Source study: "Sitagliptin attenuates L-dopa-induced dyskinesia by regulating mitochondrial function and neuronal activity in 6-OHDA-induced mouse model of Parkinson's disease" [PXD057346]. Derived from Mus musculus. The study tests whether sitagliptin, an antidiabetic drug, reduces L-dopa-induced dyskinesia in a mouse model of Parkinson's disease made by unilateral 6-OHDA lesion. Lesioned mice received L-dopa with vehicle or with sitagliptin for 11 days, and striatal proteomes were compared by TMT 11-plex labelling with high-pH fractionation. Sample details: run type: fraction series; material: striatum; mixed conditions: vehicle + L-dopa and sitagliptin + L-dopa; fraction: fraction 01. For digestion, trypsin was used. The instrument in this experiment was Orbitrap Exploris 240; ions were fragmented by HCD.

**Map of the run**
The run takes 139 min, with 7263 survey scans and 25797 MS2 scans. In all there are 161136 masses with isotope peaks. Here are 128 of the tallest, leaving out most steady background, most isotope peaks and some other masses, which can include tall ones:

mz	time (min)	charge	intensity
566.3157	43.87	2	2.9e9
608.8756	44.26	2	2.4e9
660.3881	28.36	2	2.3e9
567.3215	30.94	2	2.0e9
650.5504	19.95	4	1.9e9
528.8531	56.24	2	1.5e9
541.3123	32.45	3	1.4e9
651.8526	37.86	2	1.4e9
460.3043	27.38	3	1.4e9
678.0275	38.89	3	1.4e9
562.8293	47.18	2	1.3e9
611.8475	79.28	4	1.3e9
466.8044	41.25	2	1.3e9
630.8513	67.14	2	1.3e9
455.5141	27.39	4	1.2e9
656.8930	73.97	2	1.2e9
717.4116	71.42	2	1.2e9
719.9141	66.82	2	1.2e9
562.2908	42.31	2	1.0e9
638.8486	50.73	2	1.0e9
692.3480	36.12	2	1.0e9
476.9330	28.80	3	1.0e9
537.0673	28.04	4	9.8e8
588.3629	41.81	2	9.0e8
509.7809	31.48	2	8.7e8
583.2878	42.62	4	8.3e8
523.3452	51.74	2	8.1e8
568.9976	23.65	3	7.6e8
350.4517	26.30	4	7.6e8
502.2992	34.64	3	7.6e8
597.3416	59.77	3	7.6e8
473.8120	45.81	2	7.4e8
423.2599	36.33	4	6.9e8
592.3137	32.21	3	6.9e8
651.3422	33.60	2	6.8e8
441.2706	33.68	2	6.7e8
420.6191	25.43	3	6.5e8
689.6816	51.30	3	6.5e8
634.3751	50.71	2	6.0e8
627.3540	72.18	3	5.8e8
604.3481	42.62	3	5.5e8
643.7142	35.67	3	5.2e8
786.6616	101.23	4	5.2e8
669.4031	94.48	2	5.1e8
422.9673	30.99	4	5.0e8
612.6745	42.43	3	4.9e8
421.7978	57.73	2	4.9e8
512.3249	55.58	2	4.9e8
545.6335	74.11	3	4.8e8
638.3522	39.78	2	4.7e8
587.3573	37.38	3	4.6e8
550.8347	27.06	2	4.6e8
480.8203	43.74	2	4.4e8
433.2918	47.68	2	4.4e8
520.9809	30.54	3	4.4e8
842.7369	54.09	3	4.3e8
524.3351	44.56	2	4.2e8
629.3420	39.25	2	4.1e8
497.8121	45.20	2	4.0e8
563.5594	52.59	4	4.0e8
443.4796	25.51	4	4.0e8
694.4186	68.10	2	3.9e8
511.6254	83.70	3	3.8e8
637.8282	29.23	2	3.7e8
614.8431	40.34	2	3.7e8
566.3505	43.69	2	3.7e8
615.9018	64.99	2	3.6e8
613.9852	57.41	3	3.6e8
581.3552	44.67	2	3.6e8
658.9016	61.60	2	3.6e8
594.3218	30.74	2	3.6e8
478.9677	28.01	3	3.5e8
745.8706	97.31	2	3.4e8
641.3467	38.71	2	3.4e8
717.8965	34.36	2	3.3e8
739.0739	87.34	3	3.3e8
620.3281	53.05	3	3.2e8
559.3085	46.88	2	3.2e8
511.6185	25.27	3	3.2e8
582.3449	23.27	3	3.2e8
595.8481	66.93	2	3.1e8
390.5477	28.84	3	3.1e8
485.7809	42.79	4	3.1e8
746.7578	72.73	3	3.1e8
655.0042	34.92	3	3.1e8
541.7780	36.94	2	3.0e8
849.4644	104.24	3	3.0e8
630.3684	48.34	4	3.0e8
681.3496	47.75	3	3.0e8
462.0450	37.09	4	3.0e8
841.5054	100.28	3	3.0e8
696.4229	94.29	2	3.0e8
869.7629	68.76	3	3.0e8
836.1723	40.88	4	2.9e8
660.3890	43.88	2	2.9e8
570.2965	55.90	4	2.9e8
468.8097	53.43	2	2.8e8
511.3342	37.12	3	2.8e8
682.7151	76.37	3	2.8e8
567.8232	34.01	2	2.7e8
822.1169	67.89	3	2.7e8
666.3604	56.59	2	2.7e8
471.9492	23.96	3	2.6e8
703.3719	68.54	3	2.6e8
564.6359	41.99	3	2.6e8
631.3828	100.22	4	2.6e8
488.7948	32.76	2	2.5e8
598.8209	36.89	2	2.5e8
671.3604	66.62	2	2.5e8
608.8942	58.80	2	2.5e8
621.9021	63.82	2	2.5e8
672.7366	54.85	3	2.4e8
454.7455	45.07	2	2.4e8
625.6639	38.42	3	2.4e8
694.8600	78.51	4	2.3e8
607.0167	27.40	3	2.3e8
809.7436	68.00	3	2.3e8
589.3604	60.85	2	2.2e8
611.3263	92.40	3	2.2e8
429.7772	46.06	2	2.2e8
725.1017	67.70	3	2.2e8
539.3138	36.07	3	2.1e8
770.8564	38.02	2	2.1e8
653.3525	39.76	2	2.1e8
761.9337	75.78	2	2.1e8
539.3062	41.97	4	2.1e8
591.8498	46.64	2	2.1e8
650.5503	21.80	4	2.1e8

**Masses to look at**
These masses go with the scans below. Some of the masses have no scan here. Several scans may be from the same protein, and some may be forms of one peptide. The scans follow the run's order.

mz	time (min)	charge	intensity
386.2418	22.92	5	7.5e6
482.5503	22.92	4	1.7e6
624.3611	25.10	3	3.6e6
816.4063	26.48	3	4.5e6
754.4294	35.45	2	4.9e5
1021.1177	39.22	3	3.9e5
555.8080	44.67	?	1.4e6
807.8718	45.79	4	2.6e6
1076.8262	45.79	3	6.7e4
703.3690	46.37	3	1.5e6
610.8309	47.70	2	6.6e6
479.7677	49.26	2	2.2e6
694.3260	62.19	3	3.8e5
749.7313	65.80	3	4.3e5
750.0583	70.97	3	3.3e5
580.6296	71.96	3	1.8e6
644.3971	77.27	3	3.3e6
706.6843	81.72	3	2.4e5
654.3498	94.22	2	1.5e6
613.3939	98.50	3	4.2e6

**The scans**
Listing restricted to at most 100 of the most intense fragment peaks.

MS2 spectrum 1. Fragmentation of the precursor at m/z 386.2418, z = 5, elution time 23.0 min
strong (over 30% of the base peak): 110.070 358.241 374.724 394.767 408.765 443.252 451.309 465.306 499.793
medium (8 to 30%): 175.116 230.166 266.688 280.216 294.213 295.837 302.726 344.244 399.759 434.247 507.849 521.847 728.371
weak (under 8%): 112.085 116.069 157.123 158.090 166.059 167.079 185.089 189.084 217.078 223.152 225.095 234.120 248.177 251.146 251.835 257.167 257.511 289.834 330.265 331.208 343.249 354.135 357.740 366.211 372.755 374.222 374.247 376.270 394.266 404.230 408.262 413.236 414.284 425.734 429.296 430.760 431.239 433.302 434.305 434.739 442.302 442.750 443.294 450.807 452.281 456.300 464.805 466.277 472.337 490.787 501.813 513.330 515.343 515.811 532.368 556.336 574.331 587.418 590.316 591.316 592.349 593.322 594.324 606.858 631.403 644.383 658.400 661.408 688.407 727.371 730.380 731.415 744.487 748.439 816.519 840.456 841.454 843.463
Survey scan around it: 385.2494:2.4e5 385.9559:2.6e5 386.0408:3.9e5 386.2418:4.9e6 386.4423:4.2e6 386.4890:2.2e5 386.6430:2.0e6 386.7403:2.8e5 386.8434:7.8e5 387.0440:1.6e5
Matches:
* (+229.16)-K(+229.16)QTLLHSEK(+229.16)R: almost certain
Source protein: Protein phosphatase 1 regulatory subunit 12A (Ppp1r12a, Q9DBR7)
Ion assignments:
mz,ion
110.070,imm. H
112.085,imm. R-NH3
158.090,y1-NH3
175.116,y1
189.084,internal SE-CO
217.078,internal SE
223.152,internal LH-CO
225.095,internal HS
230.166,cleaved tag
251.146,internal LH
266.688,y2^2+
294.213,b1^2+
295.837,y5^3+
331.208,y3^2+
354.135,internal HSE
358.241,b2^2+
366.211,y4-NH3^2+
374.724,y4^2+
399.759,b3-H2O^2+
408.765,b3^2+
434.247,y5-H2O^2+
434.739,y5-NH3^2+
443.252,y5^2+
456.300,b4-H2O^2+
465.306,b4^2+
490.787,y6-H2O^2+
499.793,y6^2+
513.330,b5-NH3^2+
515.343,y2-NH3
521.847,b5^2+
532.368,y2
556.336,y7^2+
574.331,internal SEK(+229.16)
587.418,b1
606.858,y8^2+
644.383,y3-NH3
661.408,y3
731.415,y4-NH3
748.439,y4
816.519,b3

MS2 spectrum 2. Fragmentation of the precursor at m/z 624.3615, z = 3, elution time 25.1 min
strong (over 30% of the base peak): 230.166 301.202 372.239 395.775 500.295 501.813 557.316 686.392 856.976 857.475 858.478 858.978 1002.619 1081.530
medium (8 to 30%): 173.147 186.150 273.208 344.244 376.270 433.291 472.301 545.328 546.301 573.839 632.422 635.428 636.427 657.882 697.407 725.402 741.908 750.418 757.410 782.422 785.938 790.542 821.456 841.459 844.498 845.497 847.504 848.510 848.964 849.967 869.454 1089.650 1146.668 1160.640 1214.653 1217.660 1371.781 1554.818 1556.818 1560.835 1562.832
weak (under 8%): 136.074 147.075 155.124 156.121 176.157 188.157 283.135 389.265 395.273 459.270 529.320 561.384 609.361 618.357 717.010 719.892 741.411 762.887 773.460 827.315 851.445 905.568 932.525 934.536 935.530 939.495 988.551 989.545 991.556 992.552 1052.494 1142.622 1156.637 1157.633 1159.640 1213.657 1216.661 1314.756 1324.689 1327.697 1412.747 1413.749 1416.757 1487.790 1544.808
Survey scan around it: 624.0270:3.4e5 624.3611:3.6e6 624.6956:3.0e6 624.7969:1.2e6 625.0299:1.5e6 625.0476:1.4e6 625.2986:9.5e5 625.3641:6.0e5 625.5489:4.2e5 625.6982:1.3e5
Matches:
* (+229.16)-AAQGPAGSPDK(+229.16)GK(+229.16): almost certain
Source protein: SRC kinase signaling inhibitor 1 (Srcin1, Q9QWI6)
Ion assignments:
mz,ion
230.166,cleaved tag
273.208,a1
283.135,internal QGP
301.202,b1
344.244,a2
372.239,b2
376.270,y1
395.775,y3^2+
433.291,y2
472.301,a3
500.295,b3
501.813,y5^2+
529.320,a4
545.328,y6^2+
557.316,b4
573.839,y7^2+
609.361,y8^2+
618.357,parent-H2O^3+
657.882,y9^2+
686.392,y10^2+
697.407,a6
719.892,b11^2+
725.402,b6
741.411,y11-H2O^2+
741.908,y11-NH3^2+
750.418,y11^2+
782.422,b7
785.938,y12^2+
790.542,y3
841.459,a8
851.445,b8-H2O
869.454,b8
905.568,y4
1002.619,y5
1081.530,b10
1089.650,y6
1146.668,y7
1314.756,y9
1371.781,y10

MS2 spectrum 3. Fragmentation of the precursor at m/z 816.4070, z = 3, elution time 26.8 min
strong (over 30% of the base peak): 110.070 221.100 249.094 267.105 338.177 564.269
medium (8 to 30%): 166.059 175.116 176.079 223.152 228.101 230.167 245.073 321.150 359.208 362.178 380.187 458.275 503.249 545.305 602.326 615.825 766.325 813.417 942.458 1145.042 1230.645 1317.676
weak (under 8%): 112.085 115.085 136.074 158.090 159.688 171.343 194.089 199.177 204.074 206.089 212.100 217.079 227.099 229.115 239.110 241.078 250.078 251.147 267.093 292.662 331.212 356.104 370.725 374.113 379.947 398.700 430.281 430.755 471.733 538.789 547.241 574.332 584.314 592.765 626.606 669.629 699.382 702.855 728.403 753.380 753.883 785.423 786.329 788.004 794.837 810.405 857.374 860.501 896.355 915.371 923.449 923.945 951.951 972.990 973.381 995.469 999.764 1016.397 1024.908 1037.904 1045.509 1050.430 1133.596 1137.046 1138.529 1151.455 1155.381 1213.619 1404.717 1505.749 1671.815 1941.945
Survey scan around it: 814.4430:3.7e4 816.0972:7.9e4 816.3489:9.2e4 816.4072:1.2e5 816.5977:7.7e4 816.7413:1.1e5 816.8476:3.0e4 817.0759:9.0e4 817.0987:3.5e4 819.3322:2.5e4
Matches:
* (+229.16)-EVSGPNETSSPGSEK(+229.16)PSGSR: almost certain
Source protein: SRC kinase signaling inhibitor 1 (Srcin1, Q9QWI6)
Ion assignments:
mz,ion
112.085,imm. R-NH3
158.090,y1-NH3
175.116,y1
230.167,cleaved tag
331.212,a1
359.208,b1
430.281,a2
430.755,y6^2+
458.275,b2
503.249,y5
538.789,y8^2+
545.305,b3
574.332,a4
584.314,b4-H2O
602.326,b4
615.825,y10^2+
699.382,b5
702.855,y12^2+
728.403,internal PGSEK(+229.16)
753.380,y13^2+
753.883,y13^2+ isotope
785.423,a6
810.405,parent-H2O^3+
813.417,b6
860.501,y6
923.449,y16^2+
923.945,y16^2+ isotope
942.458,b7
951.951,y17^2+
972.990,b15^2+
995.469,y18^2+
1133.596,y9
1137.046,b19^2+
1213.619,y10-NH3
1230.645,y10
1317.676,y11
1404.717,y12
1505.749,y13

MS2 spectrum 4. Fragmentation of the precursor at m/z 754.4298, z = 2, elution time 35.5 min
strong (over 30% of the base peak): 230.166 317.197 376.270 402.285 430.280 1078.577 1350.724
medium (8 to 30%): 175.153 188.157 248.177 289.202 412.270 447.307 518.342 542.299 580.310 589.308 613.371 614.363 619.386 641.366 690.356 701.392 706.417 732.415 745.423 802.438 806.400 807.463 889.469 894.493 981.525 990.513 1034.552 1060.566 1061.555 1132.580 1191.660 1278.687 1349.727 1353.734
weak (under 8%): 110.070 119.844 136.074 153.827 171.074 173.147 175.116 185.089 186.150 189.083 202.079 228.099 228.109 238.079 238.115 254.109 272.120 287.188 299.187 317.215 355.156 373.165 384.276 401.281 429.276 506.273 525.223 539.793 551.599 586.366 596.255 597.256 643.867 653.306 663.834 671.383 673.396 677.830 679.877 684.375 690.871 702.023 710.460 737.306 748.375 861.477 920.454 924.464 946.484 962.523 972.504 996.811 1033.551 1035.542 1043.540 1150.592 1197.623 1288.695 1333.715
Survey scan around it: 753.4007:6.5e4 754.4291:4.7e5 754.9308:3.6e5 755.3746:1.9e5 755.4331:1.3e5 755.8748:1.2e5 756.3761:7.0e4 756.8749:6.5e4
Matches:
* (+229.16)-SLPSSTSTAAK(+229.16): almost certain
Source protein: Protein phosphatase 1 regulatory subunit 12A (Ppp1r12a, Q9DBR7)
Ion assignments:
mz,ion
171.074,internal ST-H2O
185.089,internal PS
189.083,internal ST
230.166,cleaved tag
254.109,internal PSS-H2O
272.120,internal PSS
289.202,a1
317.197,b1
373.165,internal PSST
376.270,y1
402.285,a2
412.270,b2-H2O
430.280,b2
447.307,y2
518.342,y3
539.793,y9^2+
586.366,a4
614.363,b4
619.386,y4
673.396,a5
701.392,b5
706.417,y5
745.423,parent-H2O^2+
802.438,b6
807.463,y6
861.477,a7
889.469,b7
894.493,y7
962.523,a8
972.504,b8-H2O
981.525,y8
990.513,b8
1033.551,a9
1043.540,b9-H2O
1060.566,y9-H2O
1061.555,b9
1078.577,y9
1132.580,b10
1191.660,y10

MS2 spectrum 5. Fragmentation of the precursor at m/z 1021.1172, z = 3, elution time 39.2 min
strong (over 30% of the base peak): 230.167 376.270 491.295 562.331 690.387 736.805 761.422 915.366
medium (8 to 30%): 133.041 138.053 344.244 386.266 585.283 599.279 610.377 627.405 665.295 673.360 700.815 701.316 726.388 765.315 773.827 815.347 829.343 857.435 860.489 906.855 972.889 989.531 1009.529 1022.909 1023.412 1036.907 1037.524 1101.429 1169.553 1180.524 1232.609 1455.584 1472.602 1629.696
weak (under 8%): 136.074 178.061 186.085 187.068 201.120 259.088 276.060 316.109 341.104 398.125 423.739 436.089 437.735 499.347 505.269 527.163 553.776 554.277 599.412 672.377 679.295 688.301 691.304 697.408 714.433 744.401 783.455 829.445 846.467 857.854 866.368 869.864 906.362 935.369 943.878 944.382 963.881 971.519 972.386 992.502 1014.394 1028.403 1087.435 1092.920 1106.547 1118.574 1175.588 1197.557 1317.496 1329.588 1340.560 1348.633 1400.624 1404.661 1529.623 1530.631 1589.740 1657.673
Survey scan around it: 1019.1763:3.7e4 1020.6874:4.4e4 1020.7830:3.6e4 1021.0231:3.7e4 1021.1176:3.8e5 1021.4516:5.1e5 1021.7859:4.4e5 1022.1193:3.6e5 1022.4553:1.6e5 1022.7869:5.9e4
Matches:
* (+229.16)-RLQSC(+57.02)YC(+57.02)C(+57.02)DGQGDGGEEVAQADK(+229.16): almost certain
Source protein: Retinoic acid-induced protein 1 (Rai1, Q61818)
Ion assignments:
mz,ion
133.041,imm. C(cam)
136.074,imm. Y
186.085,internal GQ
187.068,internal GE
230.167,cleaved tag
259.088,internal EE
276.060,internal C(+57.02)D
316.109,internal GEE
376.270,y1
386.266,b1
436.089,internal C(+57.02)C(+57.02)D
437.735,b5^2+
491.295,y2
499.347,b2
562.331,y3
599.279,b7^2+
599.412,a3
610.377,b3-NH3
627.405,b3
672.377,y4-H2O
673.360,y4-NH3
679.295,b8^2+
690.387,y4
697.408,b4-NH3
714.433,b4
736.805,b9^2+
744.401,y5-NH3
761.422,y5
765.315,b10^2+
829.343,b11^2+
857.435,b5-NH3
857.854,b12^2+
860.489,y6
906.362,b13-H2O^2+
906.855,b13-NH3^2+
915.366,b13^2+
935.369,b14-NH3^2+
943.878,b14^2+
944.382,b14^2+ isotope
963.881,b15-NH3^2+
971.519,y7-H2O
972.386,b15^2+
972.889,b15^2+ isotope
989.531,y7
1009.529,a6
1028.403,b16-NH3^2+
1036.907,b16^2+
1037.524,b6
1092.920,b17-NH3^2+
1101.429,b17^2+
1118.574,y8
1169.553,a7
1175.588,y9
1180.524,b7-NH3
1197.557,b7
1232.609,y10
1340.560,b8-NH3
1404.661,y12
1455.584,b9-NH3
1472.602,b9
1529.623,b10
1530.631,b10 isotope
1589.740,y14
1629.696,a11
1657.673,b11

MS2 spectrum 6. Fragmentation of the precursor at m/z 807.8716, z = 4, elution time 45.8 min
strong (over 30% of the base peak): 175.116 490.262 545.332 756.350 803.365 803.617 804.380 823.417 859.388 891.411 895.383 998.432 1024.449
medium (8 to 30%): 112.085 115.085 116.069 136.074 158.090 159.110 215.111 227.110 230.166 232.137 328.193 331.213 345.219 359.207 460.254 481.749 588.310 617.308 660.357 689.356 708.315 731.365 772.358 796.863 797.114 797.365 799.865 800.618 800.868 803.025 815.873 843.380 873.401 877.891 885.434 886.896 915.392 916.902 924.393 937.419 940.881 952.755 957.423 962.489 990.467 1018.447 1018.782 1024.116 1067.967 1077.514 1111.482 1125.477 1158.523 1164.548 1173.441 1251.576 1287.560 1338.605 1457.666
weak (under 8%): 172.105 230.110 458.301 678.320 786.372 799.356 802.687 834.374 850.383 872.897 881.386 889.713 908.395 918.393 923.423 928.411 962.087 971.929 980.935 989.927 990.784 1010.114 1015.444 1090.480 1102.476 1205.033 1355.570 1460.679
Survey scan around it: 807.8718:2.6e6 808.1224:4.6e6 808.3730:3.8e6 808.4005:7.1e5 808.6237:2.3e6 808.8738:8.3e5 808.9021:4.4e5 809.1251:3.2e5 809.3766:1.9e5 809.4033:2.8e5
Matches:
* (+229.16)-ETQTDSVSRYDSSSTSSSDRYDSLLGR: almost certain
Source protein: Protein phosphatase 1 regulatory subunit 12A (Ppp1r12a, Q9DBR7)
Ion assignments:
mz,ion
112.085,imm. R-NH3
136.074,imm. Y
158.090,y1-NH3
175.116,y1
215.111,y2-NH3
230.110,internal TQ
230.166,cleaved tag
232.137,y2
328.193,y3-NH3
331.213,a1
345.219,y3
359.207,b1
458.301,y4
460.254,b2
481.749,y8-NH3^2+
490.262,y8^2+
545.332,y5
588.310,b3
617.308,b9^2+
660.357,y6
678.320,y12^2+
689.356,b4
756.350,b11^2+
772.358,y14^2+
786.372,b5-H2O
799.865,b12^2+
802.687,b20^3+
803.025,b20^3+ isotope
803.365,parent-H2O^4+
803.617,parent-NH3^4+
804.380,b5
815.873,y15^2+
823.417,y7
834.374,b13-H2O^2+
843.380,b13^2+
850.383,y16-H2O^2+
859.388,y16^2+
873.401,b6-H2O
877.891,b14-H2O^2+
886.896,b14^2+
891.411,b6
895.383,b22^3+
908.395,y17-NH3^2+
916.902,y17^2+
924.393,b23^3+
928.411,b15-H2O^2+
937.419,b15^2+
957.423,y26^3+
962.087,b24^3+
962.489,y8-NH3
971.929,b16-H2O^2+
980.935,b16^2+
989.927,y18-NH3^2+
998.432,y18^2+
1015.444,b17-H2O^2+
1018.782,b26^3+
1024.449,b17^2+
1067.967,b18^2+
1077.514,b8
1111.482,y20-NH3^2+
1125.477,b19^2+
1164.548,y10-NH3
1251.576,y11-NH3
1338.605,y12-NH3

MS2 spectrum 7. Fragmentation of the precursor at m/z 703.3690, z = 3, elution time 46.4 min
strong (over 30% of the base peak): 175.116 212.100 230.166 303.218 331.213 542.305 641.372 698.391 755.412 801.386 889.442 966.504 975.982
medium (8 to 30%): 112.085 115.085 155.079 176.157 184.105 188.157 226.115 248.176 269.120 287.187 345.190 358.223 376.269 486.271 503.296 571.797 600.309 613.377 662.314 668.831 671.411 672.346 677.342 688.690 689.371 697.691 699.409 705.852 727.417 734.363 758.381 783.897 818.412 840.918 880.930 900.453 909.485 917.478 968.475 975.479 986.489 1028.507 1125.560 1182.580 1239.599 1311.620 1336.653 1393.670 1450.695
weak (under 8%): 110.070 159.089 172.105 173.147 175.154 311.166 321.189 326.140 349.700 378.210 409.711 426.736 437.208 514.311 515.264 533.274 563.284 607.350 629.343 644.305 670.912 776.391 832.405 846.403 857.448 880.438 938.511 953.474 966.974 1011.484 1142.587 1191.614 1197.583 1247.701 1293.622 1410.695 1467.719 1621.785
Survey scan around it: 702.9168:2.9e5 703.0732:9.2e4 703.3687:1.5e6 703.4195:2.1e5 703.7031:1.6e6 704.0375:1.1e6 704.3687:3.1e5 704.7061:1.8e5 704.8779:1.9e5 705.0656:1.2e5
Matches:
* (+229.16)-TPNVGGPGGPQVEWTARR: almost certain
Source protein: Myosin-14 (Myh14, Q6URW6)
Ion assignments:
mz,ion
112.085,imm. R-NH3
155.079,internal GP
159.089,imm. W
175.116,y1
184.105,internal PN-CO
212.100,internal PN
226.115,internal PQ
230.166,cleaved tag
269.120,internal GGPG
303.218,a1
311.166,internal PNV
331.213,b1
345.190,y5^2+
409.711,y6^2+
437.208,internal PGGPQ
486.271,y4-NH3
503.296,y4
514.311,a3
515.264,internal WTAR
542.305,b3
563.284,y9-NH3^2+
571.797,y9^2+
600.309,y10^2+
613.377,a4
641.372,b4
668.831,y12-NH3^2+
672.346,y5-NH3
677.342,y12^2+
689.371,y5
697.691,parent-NH3^3+
698.391,b5
705.852,y13^2+
727.417,a6
734.363,y14^2+
755.412,b6
783.897,y15^2+
801.386,y6-NH3
818.412,y6
832.405,y16-NH3^2+
840.918,y16^2+
880.438,y17-H2O^2+
880.930,y17-NH3^2+
889.442,y17^2+
900.453,y7-NH3
909.485,b8
917.478,y7
938.511,a9
966.504,b9
1028.507,y8-NH3
1125.560,y9-NH3
1142.587,y9
1182.580,y10-NH3
1191.614,b11
1239.599,y11-NH3
1336.653,y12-NH3
1393.670,y13-NH3
1410.695,y13
1450.695,y14-NH3
1467.719,y14

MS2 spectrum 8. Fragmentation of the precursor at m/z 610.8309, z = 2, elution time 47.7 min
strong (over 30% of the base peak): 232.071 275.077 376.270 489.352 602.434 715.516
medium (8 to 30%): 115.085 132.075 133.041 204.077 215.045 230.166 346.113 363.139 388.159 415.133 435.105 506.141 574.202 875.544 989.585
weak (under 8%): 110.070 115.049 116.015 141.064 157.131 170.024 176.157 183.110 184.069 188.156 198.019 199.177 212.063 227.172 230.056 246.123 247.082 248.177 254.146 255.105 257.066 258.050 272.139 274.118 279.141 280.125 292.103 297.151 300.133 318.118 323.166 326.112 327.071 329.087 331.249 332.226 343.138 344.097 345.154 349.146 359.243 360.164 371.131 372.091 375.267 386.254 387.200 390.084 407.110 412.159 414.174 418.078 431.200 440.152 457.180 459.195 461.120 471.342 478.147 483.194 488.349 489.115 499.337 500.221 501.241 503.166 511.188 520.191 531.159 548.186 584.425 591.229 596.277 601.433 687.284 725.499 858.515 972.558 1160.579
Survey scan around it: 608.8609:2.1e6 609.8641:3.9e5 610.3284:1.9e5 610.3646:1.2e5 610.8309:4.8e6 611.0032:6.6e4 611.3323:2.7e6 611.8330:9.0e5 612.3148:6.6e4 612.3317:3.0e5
Matches: no confident match

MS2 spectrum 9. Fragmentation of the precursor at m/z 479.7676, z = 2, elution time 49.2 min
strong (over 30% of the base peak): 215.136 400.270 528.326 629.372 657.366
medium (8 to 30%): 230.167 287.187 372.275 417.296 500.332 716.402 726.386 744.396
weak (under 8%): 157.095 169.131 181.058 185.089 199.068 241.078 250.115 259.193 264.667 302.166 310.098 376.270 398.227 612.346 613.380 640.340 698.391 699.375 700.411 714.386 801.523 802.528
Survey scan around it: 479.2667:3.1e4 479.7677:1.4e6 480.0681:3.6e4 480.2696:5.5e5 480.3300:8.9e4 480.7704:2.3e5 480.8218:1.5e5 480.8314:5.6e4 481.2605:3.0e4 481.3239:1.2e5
Matches:
* (+229.16)-GLQESPV: highly likely
* (+229.16)-GIQESPV: less likely
I/L variants: identical fragment masses.
Source protein: Mitochondrial inner membrane m-AAA protease component AFG3L1 (Afg3l1, Q920A7) (or a close relative)
Ion assignments (first sequence):
mz,ion
157.095,internal SP-CO
185.089,internal SP
215.136,y2
230.167,cleaved tag
259.193,a1
287.187,b1
302.166,y3
372.275,a2
400.270,b2
500.332,a3
528.326,b3
629.372,a4
640.340,b4-NH3
657.366,b4
716.402,a5
726.386,b5-H2O
744.396,b5

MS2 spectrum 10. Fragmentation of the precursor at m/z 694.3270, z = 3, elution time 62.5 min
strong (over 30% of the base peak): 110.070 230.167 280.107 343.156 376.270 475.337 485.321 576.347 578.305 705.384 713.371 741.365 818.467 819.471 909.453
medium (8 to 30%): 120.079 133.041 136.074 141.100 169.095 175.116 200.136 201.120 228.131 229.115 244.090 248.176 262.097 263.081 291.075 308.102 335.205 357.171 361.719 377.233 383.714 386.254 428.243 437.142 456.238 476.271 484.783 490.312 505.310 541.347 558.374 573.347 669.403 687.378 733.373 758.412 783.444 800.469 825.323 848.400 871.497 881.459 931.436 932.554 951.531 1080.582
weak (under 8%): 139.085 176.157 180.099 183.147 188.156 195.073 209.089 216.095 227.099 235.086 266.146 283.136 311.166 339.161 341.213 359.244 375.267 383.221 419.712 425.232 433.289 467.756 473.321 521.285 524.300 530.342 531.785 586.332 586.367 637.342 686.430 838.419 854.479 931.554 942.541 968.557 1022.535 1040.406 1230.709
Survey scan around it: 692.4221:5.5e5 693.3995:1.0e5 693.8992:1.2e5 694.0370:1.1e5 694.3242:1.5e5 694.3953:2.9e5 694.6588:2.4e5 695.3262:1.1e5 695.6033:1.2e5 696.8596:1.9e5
Matches:
* (+229.16)-FSGGYPALM(+15.99)DC(+57.02)M(+15.99)NK(+229.16): almost certain
Source protein: Protein NipSnap homolog 1 (Nipsnap1, O55125)
Ion assignments:
mz,ion
120.079,imm. F
133.041,imm. C(cam)
136.074,imm. Y
230.167,cleaved tag
359.244,y1-NH3
376.270,y1
377.233,b1
490.312,y2
521.285,b3
573.347,y3-CH4SO
578.305,b4
637.342,y3
713.371,a5
733.373,y4-CH4SO
741.365,b5
838.419,b6
848.400,y5-CH4SO
881.459,a7
909.453,b7
1022.535,b8

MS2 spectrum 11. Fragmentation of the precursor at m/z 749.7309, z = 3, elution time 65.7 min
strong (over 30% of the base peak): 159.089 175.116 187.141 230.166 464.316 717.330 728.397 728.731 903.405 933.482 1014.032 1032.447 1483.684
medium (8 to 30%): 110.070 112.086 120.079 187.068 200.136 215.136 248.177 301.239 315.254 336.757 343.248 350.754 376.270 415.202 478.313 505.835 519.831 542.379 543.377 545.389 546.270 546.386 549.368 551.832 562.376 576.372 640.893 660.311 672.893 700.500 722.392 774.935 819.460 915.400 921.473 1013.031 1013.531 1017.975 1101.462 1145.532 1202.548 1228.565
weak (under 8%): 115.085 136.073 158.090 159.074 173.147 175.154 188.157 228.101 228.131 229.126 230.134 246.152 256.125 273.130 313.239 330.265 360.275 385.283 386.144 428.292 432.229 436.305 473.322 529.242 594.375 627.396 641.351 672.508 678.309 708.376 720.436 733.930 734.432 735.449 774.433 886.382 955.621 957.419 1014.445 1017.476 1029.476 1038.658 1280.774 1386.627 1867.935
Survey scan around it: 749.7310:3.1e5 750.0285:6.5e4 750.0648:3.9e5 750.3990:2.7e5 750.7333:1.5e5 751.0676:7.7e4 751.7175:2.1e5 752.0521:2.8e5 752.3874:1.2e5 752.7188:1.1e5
Matches:
* (+229.16)-LK(+229.16)PGTM(+15.99)IEWGNNWAR: almost certain
Source protein: Protein NipSnap homolog 1 (Nipsnap1, O55125)
Ion assignments:
mz,ion
112.086,imm. R-NH3
158.090,y1-NH3
159.089,imm. W
175.116,y1
229.126,y2-NH3
230.166,cleaved tag
246.152,y2
256.125,internal PGT
315.254,a1
343.248,b1
350.754,b2^2+
415.202,y3-NH3
432.229,y3
478.313,b5^2+
529.242,y4-NH3
546.270,y4
551.832,b6^2+
660.311,y5
672.508,a2
672.893,b8^2+
700.500,b2
717.330,y6
728.397,parent-CH4SO^3+
728.731,parent-CH4SO^3+ isotope
886.382,y7-NH3
903.405,y7
955.621,b5
1014.445,y8-H2O
1032.447,y8
1038.658,b6-CH4SO
1145.532,y9
1228.565,y10-CH4SO
1280.774,b8-CH4SO
1386.627,y12-CH4SO
1483.684,y13-CH4SO

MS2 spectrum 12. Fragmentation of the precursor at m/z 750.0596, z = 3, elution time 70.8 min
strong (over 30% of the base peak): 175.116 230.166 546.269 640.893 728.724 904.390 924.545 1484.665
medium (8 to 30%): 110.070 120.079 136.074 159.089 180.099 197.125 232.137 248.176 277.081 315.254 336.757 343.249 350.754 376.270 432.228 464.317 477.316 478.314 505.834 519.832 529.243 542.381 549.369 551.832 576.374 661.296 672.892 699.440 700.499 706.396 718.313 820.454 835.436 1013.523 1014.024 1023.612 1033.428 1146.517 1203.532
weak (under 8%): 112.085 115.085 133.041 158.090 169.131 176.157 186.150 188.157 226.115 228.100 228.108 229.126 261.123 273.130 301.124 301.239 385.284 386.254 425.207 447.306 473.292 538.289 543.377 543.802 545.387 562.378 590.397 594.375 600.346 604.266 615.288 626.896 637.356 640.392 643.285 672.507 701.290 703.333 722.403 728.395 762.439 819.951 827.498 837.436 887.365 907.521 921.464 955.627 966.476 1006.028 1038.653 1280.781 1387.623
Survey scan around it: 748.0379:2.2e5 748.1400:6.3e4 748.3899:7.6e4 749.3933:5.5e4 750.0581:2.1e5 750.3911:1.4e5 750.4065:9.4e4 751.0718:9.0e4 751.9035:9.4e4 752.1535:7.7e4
Against scan 11, this peptide measures about 0.99 Da heavier. Recurring here: scan 11's b2^2+, b5, b5^2+, b6^2+, b8^2+, y1, y3 and y4. Shifted by that mass: scan 11's y5 to 661.296, y6 to 718.313, y7 to 904.390, y8 to 1033.428, y9 to 1146.517.
Matches:
* (+229.16)-LK(+229.16)PGTM(+15.99)IEWGN(+0.98)NWAR: almost certain
Source protein: Protein NipSnap homolog 1 (Nipsnap1, O55125)
Ion assignments:
mz,ion
112.085,imm. R-NH3
158.090,y1-NH3
159.089,imm. W
175.116,y1
229.126,y2-NH3
230.166,cleaved tag
315.254,a1
343.249,b1
350.754,b2^2+
432.228,y3
478.314,b5^2+
529.243,y4-NH3
546.269,y4
551.832,b6^2+
661.296,y5
672.507,a2
672.892,b8^2+
700.499,b2
701.290,y6-NH3
718.313,y6
728.724,parent-CH4SO^3+
887.365,y7-NH3
904.390,y7
955.627,b5
1033.428,y8
1038.653,b6-CH4SO
1146.517,y9
1280.781,b8-CH4SO
1387.623,y12-CH4SO
1484.665,y13-CH4SO

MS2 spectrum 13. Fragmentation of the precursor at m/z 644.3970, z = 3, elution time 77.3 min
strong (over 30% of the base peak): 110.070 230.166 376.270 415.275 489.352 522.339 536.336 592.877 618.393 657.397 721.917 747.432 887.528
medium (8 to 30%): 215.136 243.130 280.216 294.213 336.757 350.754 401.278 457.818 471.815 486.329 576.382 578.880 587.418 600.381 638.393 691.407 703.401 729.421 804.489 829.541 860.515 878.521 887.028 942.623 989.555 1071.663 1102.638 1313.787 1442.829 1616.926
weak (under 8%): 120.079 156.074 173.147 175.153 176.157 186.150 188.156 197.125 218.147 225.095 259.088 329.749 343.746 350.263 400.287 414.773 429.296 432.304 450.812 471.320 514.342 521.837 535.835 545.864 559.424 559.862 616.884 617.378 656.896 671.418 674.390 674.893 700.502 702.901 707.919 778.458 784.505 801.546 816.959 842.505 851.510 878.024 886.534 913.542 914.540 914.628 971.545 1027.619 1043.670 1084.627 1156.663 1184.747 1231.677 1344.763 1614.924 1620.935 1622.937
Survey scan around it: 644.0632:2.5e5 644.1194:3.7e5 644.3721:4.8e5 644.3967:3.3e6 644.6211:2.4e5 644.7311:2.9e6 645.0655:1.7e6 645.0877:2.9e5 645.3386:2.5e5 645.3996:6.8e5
Matches:
* (+229.16)-K(+229.16)LELELEELK(+229.16): almost certain
Source protein: Myosin-14 (Myh14, Q6URW6)
Ion assignments:
mz,ion
215.136,internal LE-CO
230.166,cleaved tag
243.130,internal LE
259.088,internal EE
294.213,b1^2+
350.754,b2^2+
376.270,y1
415.275,b3^2+
471.815,b4^2+
489.352,y2
536.336,b5^2+
559.424,a1
587.418,b1
592.877,b6^2+
600.381,y3-H2O
618.393,y3
638.393,parent-H2O^3+
657.397,b7^2+
700.502,b2
721.917,b8^2+
729.421,y4-H2O
747.432,y4
778.458,b9^2+
801.546,a3
829.541,b3
842.505,y5-H2O
860.515,y5
914.628,a4
942.623,b4
971.545,y6-H2O
989.555,y6
1043.670,a5
1071.663,b5
1084.627,y7-H2O
1102.638,y7
1184.747,b6
1231.677,y8
1313.787,b7
1344.763,y9
1442.829,b8

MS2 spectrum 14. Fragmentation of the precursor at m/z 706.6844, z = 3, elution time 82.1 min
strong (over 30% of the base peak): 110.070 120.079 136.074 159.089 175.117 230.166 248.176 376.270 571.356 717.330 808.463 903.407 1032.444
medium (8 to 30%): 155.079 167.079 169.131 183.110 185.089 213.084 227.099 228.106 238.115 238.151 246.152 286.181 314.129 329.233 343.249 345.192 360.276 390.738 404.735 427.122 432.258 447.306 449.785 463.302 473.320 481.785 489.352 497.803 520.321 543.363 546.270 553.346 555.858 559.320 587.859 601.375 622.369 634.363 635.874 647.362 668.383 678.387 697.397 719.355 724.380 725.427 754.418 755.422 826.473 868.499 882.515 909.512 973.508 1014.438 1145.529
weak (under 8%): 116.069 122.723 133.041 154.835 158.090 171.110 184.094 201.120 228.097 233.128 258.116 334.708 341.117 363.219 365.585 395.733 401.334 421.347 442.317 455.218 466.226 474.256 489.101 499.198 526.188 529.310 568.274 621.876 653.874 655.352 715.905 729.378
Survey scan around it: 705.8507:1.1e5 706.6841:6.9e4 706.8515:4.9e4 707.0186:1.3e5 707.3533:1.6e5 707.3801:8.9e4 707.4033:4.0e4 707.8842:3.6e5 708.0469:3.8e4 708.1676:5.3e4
Against scan 11, this peptide measures about 129.14 Da lighter. The peaks in common include scan 11's b1, y1, y2, y4, y6, y7, y8 and y9. Shifted by that mass, divided by the ion's charge: that scan's b2 to 571.356, b2^2+ to 286.181, b5 to 826.473.
Matches:
* (+229.16)-LK(+100.02)PGTM(+15.99)IEWGNNWAR: highly likely
Source protein: Protein NipSnap homolog 1 (Nipsnap1, O55125)
Ion assignments:
mz,ion
158.090,y1-NH3
159.089,imm. W
175.117,y1
230.166,cleaved tag
246.152,y2
286.181,b2^2+
334.708,b3^2+
343.249,b1
363.219,b4^2+
404.735,b5-H2O^2+
543.363,a2
546.270,y4
553.346,b2-H2O
571.356,b2
717.330,y6
725.427,b4
808.463,b5-H2O
826.473,b5
903.407,y7
909.512,b6-CH4SO
973.508,b6
1014.438,y8-H2O
1032.444,y8
1145.529,y9

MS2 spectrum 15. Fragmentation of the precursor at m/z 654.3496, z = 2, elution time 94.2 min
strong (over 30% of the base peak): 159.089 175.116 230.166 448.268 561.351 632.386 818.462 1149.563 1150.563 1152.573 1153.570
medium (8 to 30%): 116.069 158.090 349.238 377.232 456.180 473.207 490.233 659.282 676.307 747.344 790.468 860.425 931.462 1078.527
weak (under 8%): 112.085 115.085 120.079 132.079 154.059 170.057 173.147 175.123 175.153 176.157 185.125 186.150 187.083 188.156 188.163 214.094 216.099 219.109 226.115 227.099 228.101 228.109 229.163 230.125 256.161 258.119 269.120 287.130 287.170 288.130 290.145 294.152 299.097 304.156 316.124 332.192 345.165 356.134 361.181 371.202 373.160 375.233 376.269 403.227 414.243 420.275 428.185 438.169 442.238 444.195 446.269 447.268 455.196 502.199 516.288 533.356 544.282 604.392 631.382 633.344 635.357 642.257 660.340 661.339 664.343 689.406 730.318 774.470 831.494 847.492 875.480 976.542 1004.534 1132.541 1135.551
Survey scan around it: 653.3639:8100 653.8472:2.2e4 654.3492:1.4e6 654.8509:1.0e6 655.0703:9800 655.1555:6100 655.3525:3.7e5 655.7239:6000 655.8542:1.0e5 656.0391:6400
Matches:
* (+229.16)-FALAWWER: almost certain
Source protein: SRC kinase signaling inhibitor 1 (Srcin1, Q9QWI6)
Ion assignments:
mz,ion
112.085,imm. R-NH3
120.079,imm. F
158.090,y1-NH3
159.089,imm. W
175.116,y1
185.125,internal AL
230.125,internal AW-CO
230.166,cleaved tag
256.161,internal ALA
258.119,internal AW
287.130,y2-NH3
288.130,internal WE-CO
304.156,y2
316.124,internal WE
345.165,internal WW-CO
349.238,a1
371.202,internal LAW
373.160,internal WW
377.232,b1
420.275,a2
442.238,internal ALAW
444.195,internal AWW
448.268,b2
473.207,y3-NH3
490.233,y3
502.199,internal WWE
533.356,a3
561.351,b3
604.392,a4
632.386,b4
659.282,y4-NH3
676.307,y4
730.318,y5-NH3
747.344,y5
790.468,a5
818.462,b5
860.425,y6
931.462,y7
976.542,a6
1004.534,b6

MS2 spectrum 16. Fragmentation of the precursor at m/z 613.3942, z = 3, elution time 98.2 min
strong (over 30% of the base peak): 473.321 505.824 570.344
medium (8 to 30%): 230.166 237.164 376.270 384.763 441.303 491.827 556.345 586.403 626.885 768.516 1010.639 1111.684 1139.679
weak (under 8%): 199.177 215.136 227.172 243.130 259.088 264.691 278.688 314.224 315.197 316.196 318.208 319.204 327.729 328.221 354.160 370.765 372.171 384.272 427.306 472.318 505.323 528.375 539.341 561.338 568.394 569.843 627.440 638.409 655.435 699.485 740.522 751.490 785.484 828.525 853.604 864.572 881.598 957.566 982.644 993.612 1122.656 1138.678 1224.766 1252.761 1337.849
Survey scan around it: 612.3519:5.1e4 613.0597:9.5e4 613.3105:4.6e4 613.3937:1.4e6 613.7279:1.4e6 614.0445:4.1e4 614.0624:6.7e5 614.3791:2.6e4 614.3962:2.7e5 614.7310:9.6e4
Matches:
* (+229.16)-RGIVLLEELLPK(+229.16): almost certain
Source protein: Mitochondrial fission 1 protein (Fis1, Q9CQ92)
Ion assignments:
mz,ion
199.177,internal LL-CO
215.136,internal LE-CO
227.172,internal LL
230.166,cleaved tag
237.164,y2^2+
243.130,internal LE
259.088,internal EE
278.688,b3^2+
328.221,b4^2+
354.160,internal LEE-H2O
372.171,internal LEE
376.270,y1
384.763,b5^2+
441.303,b6^2+
473.321,y2
505.824,b7^2+
528.375,a3
539.341,b3-NH3
561.338,b8-H2O^2+
568.394,y3-H2O
570.344,b8^2+
586.403,y3
626.885,b9^2+
627.440,a4
638.409,b4-NH3
655.435,b4
699.485,y4
740.522,a5
751.490,b5-NH3
768.516,b5
828.525,y5
853.604,a6
864.572,b6-NH3
881.598,b6
957.566,y6
982.644,a7
993.612,b7-NH3
1010.639,b7
1111.684,a8
1122.656,b8-NH3
1139.679,b8
1224.766,a9
1252.761,b9

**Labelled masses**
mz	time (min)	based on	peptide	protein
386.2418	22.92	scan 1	(+229.16)-K(+229.16)QTLLHSEK(+229.16)R	Ppp1r12a
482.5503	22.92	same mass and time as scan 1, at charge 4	(+229.16)-K(+229.16)QTLLHSEK(+229.16)R	Ppp1r12a
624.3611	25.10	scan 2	(+229.16)-AAQGPAGSPDK(+229.16)GK(+229.16)	Srcin1
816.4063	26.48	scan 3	(+229.16)-EVSGPNETSSPGSEK(+229.16)PSGSR	Srcin1
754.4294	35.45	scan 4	(+229.16)-SLPSSTSTAAK(+229.16)	Ppp1r12a
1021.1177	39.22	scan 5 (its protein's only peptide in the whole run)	(+229.16)-RLQSC(+57.02)YC(+57.02)C(+57.02)DGQGDGGEEVAQADK(+229.16)	Rai1 (rests on one peptide)
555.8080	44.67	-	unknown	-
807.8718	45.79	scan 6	(+229.16)-ETQTDSVSRYDSSSTSSSDRYDSLLGR	Ppp1r12a
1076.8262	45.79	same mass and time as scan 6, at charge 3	(+229.16)-ETQTDSVSRYDSSSTSSSDRYDSLLGR	Ppp1r12a
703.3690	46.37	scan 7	(+229.16)-TPNVGGPGGPQVEWTARR	Myh14
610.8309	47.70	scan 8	unknown	-
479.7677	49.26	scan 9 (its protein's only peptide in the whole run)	(+229.16)-GLQESPV	Afg3l1 (or a close relative) (rests on one peptide)
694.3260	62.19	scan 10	(+229.16)-FSGGYPALM(+15.99)DC(+57.02)M(+15.99)NK(+229.16)	Nipsnap1
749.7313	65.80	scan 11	(+229.16)-LK(+229.16)PGTM(+15.99)IEWGNNWAR	Nipsnap1
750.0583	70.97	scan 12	(+229.16)-LK(+229.16)PGTM(+15.99)IEWGN(+0.98)NWAR	Nipsnap1
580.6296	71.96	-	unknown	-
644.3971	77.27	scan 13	(+229.16)-K(+229.16)LELELEELK(+229.16)	Myh14
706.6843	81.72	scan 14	(+229.16)-LK(+100.02)PGTM(+15.99)IEWGNNWAR	Nipsnap1
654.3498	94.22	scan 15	(+229.16)-FALAWWER	Srcin1
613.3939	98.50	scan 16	(+229.16)-RGIVLLEELLPK(+229.16)	Fis1

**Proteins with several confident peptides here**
- Scans 1, 4 and 6: 3 peptides of Protein phosphatase 1 regulatory subunit 12A (Ppp1r12a, Q9DBR7). These scans cover residues 286-295, 585-595 and 880-906 of its 1029 residues.
- Scans 2, 3 and 15: 3 peptides of SRC kinase signaling inhibitor 1 (Srcin1, Q9QWI6). These scans cover residues 10-17, 1178-1190 and 1213-1232 of its 1250 residues.
- Scans 7 and 13: 2 peptides of Myosin-14 (Myh14, Q6URW6). These scans cover residues 33-50 and 1642-1651 of its 2000 residues.
- Scans 10, 11, 12 and 14: 2 peptides of Protein NipSnap homolog 1 (Nipsnap1, O55125). These scans cover residues 128-141 and 192-206 of its 284 residues.